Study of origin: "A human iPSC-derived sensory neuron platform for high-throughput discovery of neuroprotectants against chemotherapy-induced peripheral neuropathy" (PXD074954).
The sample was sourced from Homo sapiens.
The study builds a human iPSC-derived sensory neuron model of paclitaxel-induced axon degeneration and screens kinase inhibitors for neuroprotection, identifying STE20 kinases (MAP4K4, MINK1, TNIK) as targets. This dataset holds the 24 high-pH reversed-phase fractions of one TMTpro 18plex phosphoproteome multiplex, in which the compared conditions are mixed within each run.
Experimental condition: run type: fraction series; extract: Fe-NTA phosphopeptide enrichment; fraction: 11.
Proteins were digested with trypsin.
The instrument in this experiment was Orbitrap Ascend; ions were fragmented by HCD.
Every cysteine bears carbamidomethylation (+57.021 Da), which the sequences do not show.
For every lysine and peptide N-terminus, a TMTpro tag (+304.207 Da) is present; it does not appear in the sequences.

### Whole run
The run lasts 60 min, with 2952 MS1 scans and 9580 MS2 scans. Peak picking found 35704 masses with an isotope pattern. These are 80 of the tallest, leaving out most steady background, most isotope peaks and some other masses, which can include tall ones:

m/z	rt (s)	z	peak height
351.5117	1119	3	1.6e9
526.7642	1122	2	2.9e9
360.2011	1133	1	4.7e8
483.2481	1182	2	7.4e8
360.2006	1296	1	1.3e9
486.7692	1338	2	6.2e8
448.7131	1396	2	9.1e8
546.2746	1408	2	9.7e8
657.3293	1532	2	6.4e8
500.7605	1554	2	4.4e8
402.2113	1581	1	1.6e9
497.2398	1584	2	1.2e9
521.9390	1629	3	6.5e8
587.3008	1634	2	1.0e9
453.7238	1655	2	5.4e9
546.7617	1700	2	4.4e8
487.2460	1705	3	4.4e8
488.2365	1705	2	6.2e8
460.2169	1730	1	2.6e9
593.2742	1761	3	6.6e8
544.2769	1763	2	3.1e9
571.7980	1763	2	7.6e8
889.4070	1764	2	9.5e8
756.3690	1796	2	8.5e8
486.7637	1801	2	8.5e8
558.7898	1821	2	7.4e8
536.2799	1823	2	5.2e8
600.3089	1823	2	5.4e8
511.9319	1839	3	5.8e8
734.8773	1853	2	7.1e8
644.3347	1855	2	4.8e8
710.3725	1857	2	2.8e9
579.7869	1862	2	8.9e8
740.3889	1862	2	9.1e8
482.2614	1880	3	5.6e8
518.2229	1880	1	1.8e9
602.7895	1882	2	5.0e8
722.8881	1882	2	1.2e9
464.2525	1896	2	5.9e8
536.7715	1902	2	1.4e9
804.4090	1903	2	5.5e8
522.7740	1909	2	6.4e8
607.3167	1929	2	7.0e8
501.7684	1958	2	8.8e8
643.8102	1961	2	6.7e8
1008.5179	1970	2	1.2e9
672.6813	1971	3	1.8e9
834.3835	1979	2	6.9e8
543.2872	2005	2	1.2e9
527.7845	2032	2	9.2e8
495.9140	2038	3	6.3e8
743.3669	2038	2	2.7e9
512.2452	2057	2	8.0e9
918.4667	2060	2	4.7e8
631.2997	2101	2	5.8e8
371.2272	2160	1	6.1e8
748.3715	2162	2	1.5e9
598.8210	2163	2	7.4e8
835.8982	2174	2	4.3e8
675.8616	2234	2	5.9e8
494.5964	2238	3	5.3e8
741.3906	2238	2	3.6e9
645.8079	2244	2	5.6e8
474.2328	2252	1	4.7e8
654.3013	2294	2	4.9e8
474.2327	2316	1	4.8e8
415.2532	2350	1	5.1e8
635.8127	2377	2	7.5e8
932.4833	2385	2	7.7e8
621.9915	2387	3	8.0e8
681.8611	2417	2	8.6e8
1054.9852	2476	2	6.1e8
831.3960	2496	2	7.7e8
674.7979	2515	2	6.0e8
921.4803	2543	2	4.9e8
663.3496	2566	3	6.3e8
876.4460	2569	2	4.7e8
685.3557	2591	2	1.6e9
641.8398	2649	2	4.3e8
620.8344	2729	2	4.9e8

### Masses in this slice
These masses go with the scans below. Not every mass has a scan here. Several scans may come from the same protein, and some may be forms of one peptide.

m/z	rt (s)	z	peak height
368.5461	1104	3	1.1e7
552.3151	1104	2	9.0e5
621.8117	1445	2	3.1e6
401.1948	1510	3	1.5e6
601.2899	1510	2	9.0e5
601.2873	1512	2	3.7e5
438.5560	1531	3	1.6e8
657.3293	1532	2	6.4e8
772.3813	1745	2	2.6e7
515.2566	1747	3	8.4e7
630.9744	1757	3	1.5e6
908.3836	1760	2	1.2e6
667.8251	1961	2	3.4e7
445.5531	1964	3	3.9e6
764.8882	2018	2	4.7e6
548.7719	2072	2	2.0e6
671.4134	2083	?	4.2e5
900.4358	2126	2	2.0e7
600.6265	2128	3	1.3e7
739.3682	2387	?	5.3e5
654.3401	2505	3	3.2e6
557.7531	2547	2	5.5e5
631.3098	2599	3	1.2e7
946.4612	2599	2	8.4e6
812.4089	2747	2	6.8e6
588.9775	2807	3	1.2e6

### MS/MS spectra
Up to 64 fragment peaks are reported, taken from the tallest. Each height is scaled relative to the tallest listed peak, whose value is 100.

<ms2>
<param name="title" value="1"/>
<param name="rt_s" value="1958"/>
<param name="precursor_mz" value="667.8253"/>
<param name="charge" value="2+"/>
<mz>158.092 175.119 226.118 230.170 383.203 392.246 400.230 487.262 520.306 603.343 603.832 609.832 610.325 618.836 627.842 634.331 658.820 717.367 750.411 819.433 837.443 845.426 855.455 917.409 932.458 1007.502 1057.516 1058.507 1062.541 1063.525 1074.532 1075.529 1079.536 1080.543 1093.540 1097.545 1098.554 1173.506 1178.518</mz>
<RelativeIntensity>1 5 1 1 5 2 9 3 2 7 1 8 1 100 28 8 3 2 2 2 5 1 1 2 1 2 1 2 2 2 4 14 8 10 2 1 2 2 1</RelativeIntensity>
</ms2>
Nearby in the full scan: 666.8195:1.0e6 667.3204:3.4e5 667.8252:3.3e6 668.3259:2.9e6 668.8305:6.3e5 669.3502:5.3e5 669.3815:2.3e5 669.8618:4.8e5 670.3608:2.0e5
Candidates, best first:
1) SQT[+79.9663]FSPGAR	very high
Source protein: Protein WWC3 (WWC3, Q9ULE0)
Peak identities: y1-17 (158.092), y1 (175.119), PGA internal (226.118), y4-17 (383.203), b1 (392.246), y4 (400.230), y5 (487.262), b2 (520.306), b3-98 (603.343), precursor-98(2+) (618.836), y6 (634.331), precursor-18(2+) (658.820), y7-98 (717.367), b4-98 (750.411), b5-98 (837.443), y8-98 (845.426), b5-18 (917.409)

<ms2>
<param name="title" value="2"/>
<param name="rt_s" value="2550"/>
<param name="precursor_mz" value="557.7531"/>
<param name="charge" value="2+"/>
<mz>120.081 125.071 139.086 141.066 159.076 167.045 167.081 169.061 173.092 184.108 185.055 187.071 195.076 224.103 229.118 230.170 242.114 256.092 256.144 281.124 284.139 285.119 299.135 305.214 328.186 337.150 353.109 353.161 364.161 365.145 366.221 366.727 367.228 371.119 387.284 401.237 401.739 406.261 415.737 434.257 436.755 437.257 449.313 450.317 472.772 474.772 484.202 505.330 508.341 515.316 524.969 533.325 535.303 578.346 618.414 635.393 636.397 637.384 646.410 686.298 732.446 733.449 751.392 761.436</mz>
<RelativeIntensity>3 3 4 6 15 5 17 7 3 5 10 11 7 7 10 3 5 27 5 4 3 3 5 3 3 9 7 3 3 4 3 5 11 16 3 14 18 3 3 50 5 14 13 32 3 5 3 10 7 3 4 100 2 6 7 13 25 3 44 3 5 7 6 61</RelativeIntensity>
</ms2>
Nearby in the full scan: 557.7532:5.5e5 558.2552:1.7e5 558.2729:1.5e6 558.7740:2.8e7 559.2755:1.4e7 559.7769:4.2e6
Candidates, best first: not identified

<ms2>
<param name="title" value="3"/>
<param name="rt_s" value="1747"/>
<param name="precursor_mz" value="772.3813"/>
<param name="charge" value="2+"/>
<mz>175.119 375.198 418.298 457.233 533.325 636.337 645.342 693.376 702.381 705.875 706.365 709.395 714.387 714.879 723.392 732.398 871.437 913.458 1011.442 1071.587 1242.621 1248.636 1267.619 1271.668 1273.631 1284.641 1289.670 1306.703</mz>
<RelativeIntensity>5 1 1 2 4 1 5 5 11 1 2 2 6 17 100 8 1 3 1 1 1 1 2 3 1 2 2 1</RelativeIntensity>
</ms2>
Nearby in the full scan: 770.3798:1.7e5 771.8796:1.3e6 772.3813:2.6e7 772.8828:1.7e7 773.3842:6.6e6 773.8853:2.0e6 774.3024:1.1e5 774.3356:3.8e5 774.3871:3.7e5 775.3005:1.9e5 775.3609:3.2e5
Candidates, best first:
1) LDNARQS[+79.9663]AER	high
Source protein: Prelamin-A/C (LMNA, P02545)
Peak identities: y1 (175.119), y3 (375.198), b1 (418.298), y8-98(2+) (457.233), b2 (533.325), b9-98(2+) (636.337), precursor-98(2+) (723.392), y8-98 (913.458), y8 (1011.442), b7-98 (1071.587), b9-98 (1271.668)

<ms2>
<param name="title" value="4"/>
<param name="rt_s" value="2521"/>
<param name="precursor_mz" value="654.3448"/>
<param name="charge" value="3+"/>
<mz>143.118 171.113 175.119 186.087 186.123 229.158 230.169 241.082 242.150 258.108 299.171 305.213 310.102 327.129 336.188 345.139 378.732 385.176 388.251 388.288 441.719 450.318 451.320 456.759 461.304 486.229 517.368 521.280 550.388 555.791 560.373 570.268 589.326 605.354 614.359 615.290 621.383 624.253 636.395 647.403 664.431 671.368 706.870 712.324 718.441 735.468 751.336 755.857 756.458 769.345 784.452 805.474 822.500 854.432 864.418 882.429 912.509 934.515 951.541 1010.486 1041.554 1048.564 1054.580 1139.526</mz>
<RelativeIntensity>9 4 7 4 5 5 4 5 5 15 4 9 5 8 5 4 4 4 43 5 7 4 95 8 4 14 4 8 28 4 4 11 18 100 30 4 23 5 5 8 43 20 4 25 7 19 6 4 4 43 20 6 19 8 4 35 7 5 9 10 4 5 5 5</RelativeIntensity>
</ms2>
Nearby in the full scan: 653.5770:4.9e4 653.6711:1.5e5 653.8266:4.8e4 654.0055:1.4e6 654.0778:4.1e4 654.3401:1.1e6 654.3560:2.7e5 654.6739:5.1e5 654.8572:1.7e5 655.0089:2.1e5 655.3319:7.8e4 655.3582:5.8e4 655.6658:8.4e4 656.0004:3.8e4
Candidates, best first:
1) T[+79.9663]PEGLQESANVK	very high
Source protein: Microtubule-actin cross-linking factor 1, isoforms 1/2/3/4/5 (MACF1, Q9UPN3)
Peak identities: GL-28 internal (143.118), GL internal (171.113), AN internal (186.087), LQ internal (242.150), QE internal (258.108), GLQ internal (299.171), cleaved tag (305.213), QES-18 internal (327.129), QES internal (345.139), y1 (451.320), b1 (486.229), y2 (550.388), y3-17 (647.403), y3 (664.431), b4-98 (671.368), b3 (712.324), y4-17 (718.441), y4 (735.468), b4-18 (751.336), b4 (769.345), b5-98 (784.452), y5-17 (805.474), y5 (822.500), a5 (854.432), b5-18 (864.418), b5 (882.429), b6-98 (912.509), y6-17 (934.515), y6 (951.541), b6 (1010.486), b7-98 (1041.554), b7 (1139.526)

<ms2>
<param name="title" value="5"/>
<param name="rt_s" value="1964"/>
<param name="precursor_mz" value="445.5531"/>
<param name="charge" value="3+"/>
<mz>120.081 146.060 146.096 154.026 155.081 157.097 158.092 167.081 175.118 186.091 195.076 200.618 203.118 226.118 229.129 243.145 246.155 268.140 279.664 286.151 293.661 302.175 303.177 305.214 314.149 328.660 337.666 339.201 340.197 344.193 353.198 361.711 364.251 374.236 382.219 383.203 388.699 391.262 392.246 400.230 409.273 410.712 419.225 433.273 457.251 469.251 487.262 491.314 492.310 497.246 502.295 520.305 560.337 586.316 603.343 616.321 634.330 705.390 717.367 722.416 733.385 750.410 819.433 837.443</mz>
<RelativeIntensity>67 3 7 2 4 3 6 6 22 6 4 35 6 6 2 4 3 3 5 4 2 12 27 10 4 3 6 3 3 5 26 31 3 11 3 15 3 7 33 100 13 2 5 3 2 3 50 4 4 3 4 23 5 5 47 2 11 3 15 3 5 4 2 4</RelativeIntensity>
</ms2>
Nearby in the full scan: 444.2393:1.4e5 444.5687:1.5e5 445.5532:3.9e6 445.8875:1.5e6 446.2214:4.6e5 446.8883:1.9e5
Same neutral mass as scan 1, at another charge and at about the same time. The peaks in common include scan 1's b1, b2, y1, y4, y5 and y6.
Candidates, best first:
1) SQT[+79.9663]FSPGAR	very high
Source protein: Protein WWC3 (WWC3, Q9ULE0)
Peak identities: F immonium (120.081), PG internal (155.081), y1-17 (158.092), y1 (175.118), y4(2+) (200.618), PGA internal (226.118), y2-17 (229.129), y2 (246.155), y3-17 (286.151), y3 (303.177), cleaved tag (305.214), a1 (364.251), y4-18 (382.219), y4-17 (383.203), b1 (392.246), y4 (400.230), y5-18 (469.251), y5 (487.262), a2 (492.310), b2-18 (502.295), b2 (520.305), b3-98 (603.343), y6-18 (616.321), y6 (634.330), y7-98 (717.367), b4-98 (750.410), b5-98 (837.443)

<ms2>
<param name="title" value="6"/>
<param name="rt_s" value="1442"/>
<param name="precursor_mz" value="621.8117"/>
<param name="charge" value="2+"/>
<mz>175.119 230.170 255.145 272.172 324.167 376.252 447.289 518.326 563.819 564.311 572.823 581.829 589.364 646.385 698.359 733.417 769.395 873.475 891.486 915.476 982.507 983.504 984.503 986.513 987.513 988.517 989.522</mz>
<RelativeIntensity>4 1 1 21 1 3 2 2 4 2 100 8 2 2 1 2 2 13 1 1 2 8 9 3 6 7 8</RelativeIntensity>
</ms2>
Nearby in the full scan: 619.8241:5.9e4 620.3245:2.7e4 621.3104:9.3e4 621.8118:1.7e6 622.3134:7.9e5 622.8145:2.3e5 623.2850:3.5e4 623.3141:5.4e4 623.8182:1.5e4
Candidates, best first:
1) AAAAGSAS[+79.9663]PR	very high
Source protein: ATPase WRNIP1 (WRNIP1, Q96S55)
Peak identities: y1 (175.119), y2-17 (255.145), y2 (272.172), b1 (376.252), b2 (447.289), b3 (518.326), precursor-98(2+) (572.823), b4 (589.364), b5 (646.385), y8-98 (698.359), b6 (733.417), y9-98 (769.395), b8-98 (873.475)

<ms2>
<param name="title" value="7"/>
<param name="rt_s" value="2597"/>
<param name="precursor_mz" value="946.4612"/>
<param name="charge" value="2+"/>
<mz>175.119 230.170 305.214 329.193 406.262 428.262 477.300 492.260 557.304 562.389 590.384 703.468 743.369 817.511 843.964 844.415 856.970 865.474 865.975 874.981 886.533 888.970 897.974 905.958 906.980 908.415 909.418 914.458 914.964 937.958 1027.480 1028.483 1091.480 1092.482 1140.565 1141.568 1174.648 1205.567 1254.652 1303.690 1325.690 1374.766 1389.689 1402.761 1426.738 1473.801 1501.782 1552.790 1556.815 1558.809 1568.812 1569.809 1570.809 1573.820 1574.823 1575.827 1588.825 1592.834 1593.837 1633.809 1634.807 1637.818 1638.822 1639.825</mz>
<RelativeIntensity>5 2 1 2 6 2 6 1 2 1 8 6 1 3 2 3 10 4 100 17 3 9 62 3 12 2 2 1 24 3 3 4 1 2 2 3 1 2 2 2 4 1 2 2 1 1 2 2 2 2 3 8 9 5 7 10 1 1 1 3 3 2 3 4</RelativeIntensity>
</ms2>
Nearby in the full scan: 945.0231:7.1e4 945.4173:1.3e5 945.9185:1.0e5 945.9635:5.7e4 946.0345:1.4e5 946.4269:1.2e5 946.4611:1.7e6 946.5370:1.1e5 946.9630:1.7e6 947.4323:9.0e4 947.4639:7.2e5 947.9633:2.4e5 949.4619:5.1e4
Candidates, best first:
1) TALINS[+79.9663]TGEEVAM[+15.9949]R	high
Source protein: Prelamin-A/C (LMNA, P02545)
Peak identities: y1 (175.119), cleaved tag (305.214), y3-64 (329.193), b1 (406.262), y4-64 (428.262), b2 (477.300), y4 (492.260), y5-64 (557.304), a3 (562.389), b3 (590.384), b4 (703.468), y7-64 (743.369), b5 (817.511), y8-64 (844.415), b6-98 (886.533), y8 (908.415), y8 M+1 (909.418), precursor-64(2+) (914.458), y10-98 (1091.480)

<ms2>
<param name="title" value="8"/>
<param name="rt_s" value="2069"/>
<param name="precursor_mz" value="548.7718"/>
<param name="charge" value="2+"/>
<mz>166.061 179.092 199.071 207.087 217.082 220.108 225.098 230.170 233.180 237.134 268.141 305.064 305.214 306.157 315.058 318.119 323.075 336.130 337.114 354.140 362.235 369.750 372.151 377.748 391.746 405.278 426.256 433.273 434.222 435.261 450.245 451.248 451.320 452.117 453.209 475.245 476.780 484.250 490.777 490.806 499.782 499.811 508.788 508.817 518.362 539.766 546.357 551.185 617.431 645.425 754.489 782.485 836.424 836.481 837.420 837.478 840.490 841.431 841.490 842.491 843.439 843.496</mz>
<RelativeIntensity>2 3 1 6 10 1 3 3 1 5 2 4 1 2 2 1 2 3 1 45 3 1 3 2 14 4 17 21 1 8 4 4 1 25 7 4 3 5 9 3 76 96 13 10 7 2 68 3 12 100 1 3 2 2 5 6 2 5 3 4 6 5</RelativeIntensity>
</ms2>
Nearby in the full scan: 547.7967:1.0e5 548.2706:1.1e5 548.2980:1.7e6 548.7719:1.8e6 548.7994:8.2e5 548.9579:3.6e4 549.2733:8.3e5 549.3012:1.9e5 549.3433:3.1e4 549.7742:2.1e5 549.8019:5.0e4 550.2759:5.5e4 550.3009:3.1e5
Candidates, best first:
1) GALVHS[+79.9663]E	very high
Source protein: Cysteine and glycine-rich protein 1 (CSRP1, P21291)
Peak identities: y2-98 (217.082), VH internal (237.134), HS[+79.9663] internal (305.064), cleaved tag (305.214), y2 (315.058), y3-98 (354.140), b1 (362.235), b5(2+) (391.746), a2 (405.278), b6-98(2+) (426.256), b2 (433.273), y3 (452.117), y4-98 (453.209), b6(2+) (475.245), precursor-98(2+) (499.782), a3 (518.362), precursor-18(2+) (539.766), b3 (546.357), y4 (551.185), a4 (617.431), b4 (645.425), a5 (754.489), b5 (782.485)

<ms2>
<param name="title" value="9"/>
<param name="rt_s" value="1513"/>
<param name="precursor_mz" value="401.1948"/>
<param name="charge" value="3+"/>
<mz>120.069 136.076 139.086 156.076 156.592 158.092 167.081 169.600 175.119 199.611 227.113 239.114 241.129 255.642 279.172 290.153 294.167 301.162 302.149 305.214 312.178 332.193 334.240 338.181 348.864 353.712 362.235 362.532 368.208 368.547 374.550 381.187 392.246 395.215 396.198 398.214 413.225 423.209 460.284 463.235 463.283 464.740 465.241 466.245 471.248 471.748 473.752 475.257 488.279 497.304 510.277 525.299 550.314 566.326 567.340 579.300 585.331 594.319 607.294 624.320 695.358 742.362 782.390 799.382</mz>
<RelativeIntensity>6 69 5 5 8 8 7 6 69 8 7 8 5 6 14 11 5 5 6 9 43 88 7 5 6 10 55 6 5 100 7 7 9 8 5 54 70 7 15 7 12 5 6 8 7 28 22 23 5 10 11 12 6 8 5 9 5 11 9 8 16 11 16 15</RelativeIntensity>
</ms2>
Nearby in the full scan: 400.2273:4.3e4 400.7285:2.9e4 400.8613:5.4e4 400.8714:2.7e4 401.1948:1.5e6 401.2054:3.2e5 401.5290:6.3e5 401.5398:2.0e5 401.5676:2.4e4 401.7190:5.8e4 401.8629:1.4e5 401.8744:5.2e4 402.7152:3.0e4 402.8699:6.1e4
Candidates, best first:
1) GYS[+79.9663]PTHR	very high
Source protein: Filaggrin (FLG, P20930), a common contaminant
Peak identities: Y immonium (136.076), y2(2+) (156.592), y1-17 (158.092), y1 (175.119), TH internal (239.114), y4(2+) (255.642), y5-98(2+) (290.153), y2-18 (294.167), cleaved tag (305.214), y2 (312.178), a1 (334.240), b1 (362.235), y3-18 (395.215), y3-17 (396.198), y3 (413.225), b6-98(2+) (465.241), a2 (497.304), y4 (510.277), b2 (525.299), y5-98 (579.300), b3-98 (594.319), y6-98 (742.362)

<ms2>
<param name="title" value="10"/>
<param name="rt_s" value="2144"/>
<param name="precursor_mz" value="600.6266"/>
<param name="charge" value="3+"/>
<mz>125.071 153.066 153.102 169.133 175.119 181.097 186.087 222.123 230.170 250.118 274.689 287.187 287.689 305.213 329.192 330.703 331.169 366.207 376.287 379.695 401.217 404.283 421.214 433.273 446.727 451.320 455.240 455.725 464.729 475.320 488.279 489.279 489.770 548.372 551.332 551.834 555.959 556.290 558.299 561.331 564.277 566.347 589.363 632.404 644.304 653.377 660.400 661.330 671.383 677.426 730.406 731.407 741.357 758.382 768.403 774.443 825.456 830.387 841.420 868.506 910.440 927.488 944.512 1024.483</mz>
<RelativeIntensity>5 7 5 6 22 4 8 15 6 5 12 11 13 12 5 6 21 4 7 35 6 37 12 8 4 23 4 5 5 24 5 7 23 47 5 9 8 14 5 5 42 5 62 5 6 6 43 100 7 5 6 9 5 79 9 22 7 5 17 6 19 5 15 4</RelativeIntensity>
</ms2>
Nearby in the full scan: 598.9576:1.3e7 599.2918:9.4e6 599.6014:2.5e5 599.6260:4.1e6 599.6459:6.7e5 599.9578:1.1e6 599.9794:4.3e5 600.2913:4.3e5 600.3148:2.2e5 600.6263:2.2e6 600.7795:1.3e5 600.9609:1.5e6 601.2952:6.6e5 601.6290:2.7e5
Candidates, best first:
1) VANANST[+79.9663]PPPYER	high
Source protein: RNA-binding protein 14 (RBM14, Q96PK6)
Peak identities: y1 (175.119), AN internal (186.087), cleaved tag (305.213), y5(2+) (331.169), a1 (376.287), y6(2+) (379.695), b1 (404.283), y7-98(2+) (421.214), y8-98(2+) (464.729), b2 (475.320), y4 (564.277), b3 (589.363), a4 (632.404), y5-17 (644.304), b4 (660.400), y5 (661.330), y6-17 (741.357), y6 (758.382), b5 (774.443), y7-98 (841.420), b7-98 (944.512), b7-18 (1024.483)

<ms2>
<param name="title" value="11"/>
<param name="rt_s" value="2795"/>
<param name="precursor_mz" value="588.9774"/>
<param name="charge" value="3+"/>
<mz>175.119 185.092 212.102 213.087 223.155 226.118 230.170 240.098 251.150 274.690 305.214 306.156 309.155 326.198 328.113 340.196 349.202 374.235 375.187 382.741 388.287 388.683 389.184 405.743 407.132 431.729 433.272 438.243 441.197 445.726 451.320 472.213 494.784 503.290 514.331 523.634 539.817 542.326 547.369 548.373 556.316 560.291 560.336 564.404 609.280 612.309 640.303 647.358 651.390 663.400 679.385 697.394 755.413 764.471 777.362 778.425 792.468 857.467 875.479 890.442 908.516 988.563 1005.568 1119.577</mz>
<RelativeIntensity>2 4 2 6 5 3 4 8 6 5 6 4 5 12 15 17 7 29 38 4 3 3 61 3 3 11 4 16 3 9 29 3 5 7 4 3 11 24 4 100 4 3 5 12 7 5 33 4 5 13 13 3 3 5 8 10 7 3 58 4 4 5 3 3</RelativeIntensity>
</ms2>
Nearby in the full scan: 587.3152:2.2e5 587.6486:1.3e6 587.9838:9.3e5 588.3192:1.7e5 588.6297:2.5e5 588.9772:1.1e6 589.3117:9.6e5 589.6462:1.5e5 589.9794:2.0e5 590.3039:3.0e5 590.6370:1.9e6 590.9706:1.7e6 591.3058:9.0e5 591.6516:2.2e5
Candidates, best first:
1) S[+79.9663]PAHLPDDPK	very high
Source protein: La-related protein 4B (LARP4B, Q92615)
Peak identities: PD-28 internal (185.092), PD internal (213.087), HL-28 internal (223.155), HL internal (251.150), y2(2+) (274.690), cleaved tag (305.214), PAH internal (306.156), PDD internal (328.113), b4-98(2+) (340.196), b4(2+) (389.184), y5(2+) (438.243), LPDD internal (441.197), b5(2+) (445.726), y1 (451.320), b1 (472.213), y6(2+) (494.784), b3-98 (542.326), y2 (548.373), precursor-98(3+) (556.316), b8-98(2+) (560.291), b8(2+) (609.280), a3 (612.309), b3 (640.303), y9(2+) (647.358), y3 (663.400), b4-98 (679.385), b4 (777.362), y4 (778.425), b5-98 (792.468), y5-18 (857.467), y5 (875.479), b5 (890.442), y6 (988.563), b8-98 (1119.577)

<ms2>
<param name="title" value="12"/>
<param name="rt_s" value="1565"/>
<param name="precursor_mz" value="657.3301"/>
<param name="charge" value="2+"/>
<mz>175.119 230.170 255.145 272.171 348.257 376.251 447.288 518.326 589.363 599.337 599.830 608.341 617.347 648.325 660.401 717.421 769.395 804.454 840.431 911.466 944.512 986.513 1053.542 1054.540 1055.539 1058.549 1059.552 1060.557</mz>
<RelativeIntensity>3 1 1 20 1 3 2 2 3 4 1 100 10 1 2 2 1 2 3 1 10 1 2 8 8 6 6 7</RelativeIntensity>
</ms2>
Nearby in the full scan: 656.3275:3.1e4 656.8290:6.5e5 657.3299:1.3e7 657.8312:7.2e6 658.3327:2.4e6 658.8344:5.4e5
Compared with scan 6, the neutral mass is about 71.04 Da heavier. Shared peaks include scan 6's b1, b2, b3, b4, y1 and y2. Moved by the same mass: scan 6's b5 to 717.421 (b6 here), b6 to 804.454 (b7 here).
Candidates, best first:
1) AAAAAGSAS[+79.9663]PR	very high
Source protein: ATPase WRNIP1 (WRNIP1, Q96S55)
Peak identities: y1 (175.119), y2-17 (255.145), y2 (272.171), a1 (348.257), b1 (376.251), b2 (447.288), b3 (518.326), b4 (589.363), precursor-98(2+) (608.341), precursor-18(2+) (648.325), b5 (660.401), b6 (717.421), y9-98 (769.395), b7 (804.454), y10-98 (840.431), b9-98 (944.512)

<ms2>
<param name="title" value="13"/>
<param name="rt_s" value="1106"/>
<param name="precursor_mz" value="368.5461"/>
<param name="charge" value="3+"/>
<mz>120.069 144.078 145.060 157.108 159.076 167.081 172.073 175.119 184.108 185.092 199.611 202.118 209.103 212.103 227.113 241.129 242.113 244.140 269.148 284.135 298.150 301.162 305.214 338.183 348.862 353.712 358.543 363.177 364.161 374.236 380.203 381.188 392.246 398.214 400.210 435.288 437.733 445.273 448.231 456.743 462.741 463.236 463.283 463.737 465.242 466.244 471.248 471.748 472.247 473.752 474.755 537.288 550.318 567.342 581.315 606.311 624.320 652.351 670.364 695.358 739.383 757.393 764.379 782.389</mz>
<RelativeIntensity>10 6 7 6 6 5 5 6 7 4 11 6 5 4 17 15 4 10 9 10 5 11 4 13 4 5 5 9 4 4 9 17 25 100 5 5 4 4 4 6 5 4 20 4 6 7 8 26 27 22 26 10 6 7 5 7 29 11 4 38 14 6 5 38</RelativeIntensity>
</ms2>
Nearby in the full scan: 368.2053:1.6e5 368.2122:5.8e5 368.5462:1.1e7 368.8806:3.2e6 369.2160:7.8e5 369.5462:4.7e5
Candidates, best first:
1) SASRPGS[-18.0106]R	high
Source protein: Microtubule-actin cross-linking factor 1, isoforms 1/2/3/4/5 (MACF1, Q9UPN3)
Peak identities: y1-18 (157.108), AS internal (159.076), y1 (175.119), y4(2+) (199.611), y2-17 (227.113), y2 (244.140), y5-17(2+) (269.148), y3-17 (284.135), y3 (301.162), cleaved tag (305.214), b4(2+) (353.712), y4-18 (380.203), y4-17 (381.188), b1 (392.246), y4 (398.214), a2 (435.288), b2-18 (445.273), b7-17(2+) (456.743), b2 (463.283), y5-17 (537.288), b3 (550.318), y6-17 (624.320), y7-17 (695.358)

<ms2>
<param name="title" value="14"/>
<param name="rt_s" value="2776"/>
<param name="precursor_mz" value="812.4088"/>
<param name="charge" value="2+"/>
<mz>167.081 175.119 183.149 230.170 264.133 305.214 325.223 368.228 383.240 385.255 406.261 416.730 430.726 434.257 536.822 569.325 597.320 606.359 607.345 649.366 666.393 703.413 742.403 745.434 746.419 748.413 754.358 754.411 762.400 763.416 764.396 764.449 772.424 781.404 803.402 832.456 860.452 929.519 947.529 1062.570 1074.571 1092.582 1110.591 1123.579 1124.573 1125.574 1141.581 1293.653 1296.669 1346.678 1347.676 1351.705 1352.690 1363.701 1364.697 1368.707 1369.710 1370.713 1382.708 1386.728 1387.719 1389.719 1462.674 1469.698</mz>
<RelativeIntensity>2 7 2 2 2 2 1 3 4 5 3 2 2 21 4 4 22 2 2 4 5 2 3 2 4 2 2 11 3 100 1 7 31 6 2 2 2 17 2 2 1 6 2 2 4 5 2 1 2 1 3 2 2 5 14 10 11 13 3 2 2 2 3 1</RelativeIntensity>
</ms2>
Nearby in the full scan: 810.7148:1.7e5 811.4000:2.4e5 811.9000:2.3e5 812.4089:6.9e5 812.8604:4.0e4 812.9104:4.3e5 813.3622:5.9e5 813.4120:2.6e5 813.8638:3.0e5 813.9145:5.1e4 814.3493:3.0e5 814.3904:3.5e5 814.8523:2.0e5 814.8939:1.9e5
Candidates, best first:
1) EYPS[+79.9663]PPPSPLR	very high
Source protein: Protein TANC2 (TANC2, Q9HCD6)
Peak identities: y1 (175.119), cleaved tag (305.214), y3-17 (368.228), y3 (385.255), a1 (406.261), b1 (434.257), a2 (569.325), b2 (597.320), y6-17 (649.366), y6 (666.393), y7-18 (745.434), y7-17 (746.419), precursor-98(2+) (763.416), precursor-18(2+) (803.402), b5-98 (860.452), y9-98 (929.519), y10-98 (1092.582), b8-98 (1141.581)

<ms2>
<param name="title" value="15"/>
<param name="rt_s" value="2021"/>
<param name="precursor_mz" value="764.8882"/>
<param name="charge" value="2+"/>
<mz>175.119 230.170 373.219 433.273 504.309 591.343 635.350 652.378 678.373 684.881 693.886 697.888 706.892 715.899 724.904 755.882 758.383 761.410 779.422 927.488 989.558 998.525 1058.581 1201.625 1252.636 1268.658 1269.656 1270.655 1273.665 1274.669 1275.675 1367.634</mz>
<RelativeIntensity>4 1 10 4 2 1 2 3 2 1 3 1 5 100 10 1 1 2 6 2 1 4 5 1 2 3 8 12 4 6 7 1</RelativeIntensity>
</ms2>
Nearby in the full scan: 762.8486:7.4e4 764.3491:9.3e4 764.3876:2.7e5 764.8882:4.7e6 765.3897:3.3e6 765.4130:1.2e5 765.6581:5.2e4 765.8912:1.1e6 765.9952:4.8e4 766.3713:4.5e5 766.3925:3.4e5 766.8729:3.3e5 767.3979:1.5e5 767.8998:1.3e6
Candidates, best first:
1) QASSTPLS[+79.9663]PTR	very high
Source protein: Prelamin-A/C (LMNA, P02545)
Peak identities: y1 (175.119), y3 (373.219), b1 (433.273), b2 (504.309), b3 (591.343), y6-98 (652.378), b4 (678.373), precursor-98(2+) (715.899), precursor-18(2+) (755.882), b5-18 (761.410), b5 (779.422), y9-98 (927.488), b7 (989.558), y10-98 (998.525), b8-98 (1058.581)

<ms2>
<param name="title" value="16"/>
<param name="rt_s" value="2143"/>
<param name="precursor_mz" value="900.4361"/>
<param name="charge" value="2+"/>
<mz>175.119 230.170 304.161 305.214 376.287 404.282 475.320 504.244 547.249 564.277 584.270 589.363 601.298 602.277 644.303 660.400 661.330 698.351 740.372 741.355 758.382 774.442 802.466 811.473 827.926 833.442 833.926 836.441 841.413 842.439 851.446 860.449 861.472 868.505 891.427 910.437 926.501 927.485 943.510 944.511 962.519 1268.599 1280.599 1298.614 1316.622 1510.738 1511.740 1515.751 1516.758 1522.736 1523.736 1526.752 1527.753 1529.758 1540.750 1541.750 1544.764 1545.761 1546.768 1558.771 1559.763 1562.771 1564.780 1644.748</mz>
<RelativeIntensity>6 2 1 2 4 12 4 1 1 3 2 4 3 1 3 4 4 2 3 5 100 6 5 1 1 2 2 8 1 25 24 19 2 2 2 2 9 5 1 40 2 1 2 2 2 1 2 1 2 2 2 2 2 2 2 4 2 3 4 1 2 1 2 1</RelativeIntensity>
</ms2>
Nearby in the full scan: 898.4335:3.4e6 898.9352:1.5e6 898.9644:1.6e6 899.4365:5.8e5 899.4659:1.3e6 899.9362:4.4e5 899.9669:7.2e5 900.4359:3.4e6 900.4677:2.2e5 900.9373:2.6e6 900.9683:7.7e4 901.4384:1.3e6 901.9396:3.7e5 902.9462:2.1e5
Same neutral mass as scan 10, at another charge and at about the same time. Recurring here: that scan's b2, b3, b4, b5, y1, y4, y5 and y6.
Candidates, best first:
1) VANANST[+79.9663]PPPYER	very high
Source protein: RNA-binding protein 14 (RBM14, Q96PK6)
Peak identities: y1 (175.119), y2 (304.161), cleaved tag (305.214), a1 (376.287), b1 (404.282), b2 (475.320), y4-17 (547.249), y4 (564.277), PPPYE internal (584.270), b3 (589.363), y5-17 (644.303), b4 (660.400), y5 (661.330), y6-18 (740.372), y6-17 (741.355), y6 (758.382), b5 (774.442), y7-98 (841.413), precursor-98(2+) (851.446), b6 (861.472), precursor-18(2+) (891.427), b7-98 (944.511), y12-98 (1298.614), b10-17 (1316.622)

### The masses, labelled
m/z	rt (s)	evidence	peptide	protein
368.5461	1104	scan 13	SASRPGS[-18.0106]R	MACF1
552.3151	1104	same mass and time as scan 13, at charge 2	SASRPGS[-18.0106]R	MACF1
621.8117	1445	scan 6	AAAAGSAS[+79.9663]PR	WRNIP1
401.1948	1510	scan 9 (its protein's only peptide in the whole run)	GYS[+79.9663]PTHR	FLG, a contaminant (rests on one peptide)
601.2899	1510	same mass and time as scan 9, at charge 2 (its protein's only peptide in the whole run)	GYS[+79.9663]PTHR	FLG, a contaminant (rests on one peptide)
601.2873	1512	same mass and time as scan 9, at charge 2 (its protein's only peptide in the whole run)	GYS[+79.9663]PTHR	FLG, a contaminant (rests on one peptide)
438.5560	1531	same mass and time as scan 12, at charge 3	AAAAAGSAS[+79.9663]PR	WRNIP1
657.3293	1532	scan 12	AAAAAGSAS[+79.9663]PR	WRNIP1
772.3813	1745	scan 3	LDNARQS[+79.9663]AER	LMNA
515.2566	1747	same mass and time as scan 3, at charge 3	LDNARQS[+79.9663]AER	LMNA
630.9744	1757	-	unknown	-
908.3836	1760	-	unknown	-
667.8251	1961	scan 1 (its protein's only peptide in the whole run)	SQT[+79.9663]FSPGAR	WWC3 (rests on one peptide)
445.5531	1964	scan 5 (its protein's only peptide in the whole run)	SQT[+79.9663]FSPGAR	WWC3 (rests on one peptide)
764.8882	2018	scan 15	QASSTPLS[+79.9663]PTR	LMNA
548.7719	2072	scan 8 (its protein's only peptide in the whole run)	GALVHS[+79.9663]E	CSRP1 (rests on one peptide)
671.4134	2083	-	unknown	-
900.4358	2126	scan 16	VANANST[+79.9663]PPPYER	RBM14
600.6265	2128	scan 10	VANANST[+79.9663]PPPYER	RBM14
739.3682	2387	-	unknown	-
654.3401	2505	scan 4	T[+79.9663]PEGLQESANVK	MACF1
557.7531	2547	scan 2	unknown	-
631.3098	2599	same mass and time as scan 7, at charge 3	TALINS[+79.9663]TGEEVAM[+15.9949]R	LMNA
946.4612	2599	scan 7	TALINS[+79.9663]TGEEVAM[+15.9949]R	LMNA
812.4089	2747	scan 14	EYPS[+79.9663]PPPSPLR	TANC2
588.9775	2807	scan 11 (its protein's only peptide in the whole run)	S[+79.9663]PAHLPDDPK	LARP4B (rests on one peptide)

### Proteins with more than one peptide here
- Scans 3, 7 and 15: 3 peptides of Prelamin-A/C (LMNA, P02545). These scans cover residues 15-25, 271-280 and 528-541 of its 664 residues.
- Scans 4 and 13: 2 peptides of Microtubule-actin cross-linking factor 1, isoforms 1/2/3/4/5 (MACF1, Q9UPN3). These scans cover residues 2020-2031 and 7308-7315 of its 7388 residues.
- Scans 6 and 12: 2 peptides of ATPase WRNIP1 (WRNIP1, Q96S55). These scans cover residues 145-155 of its 665 residues.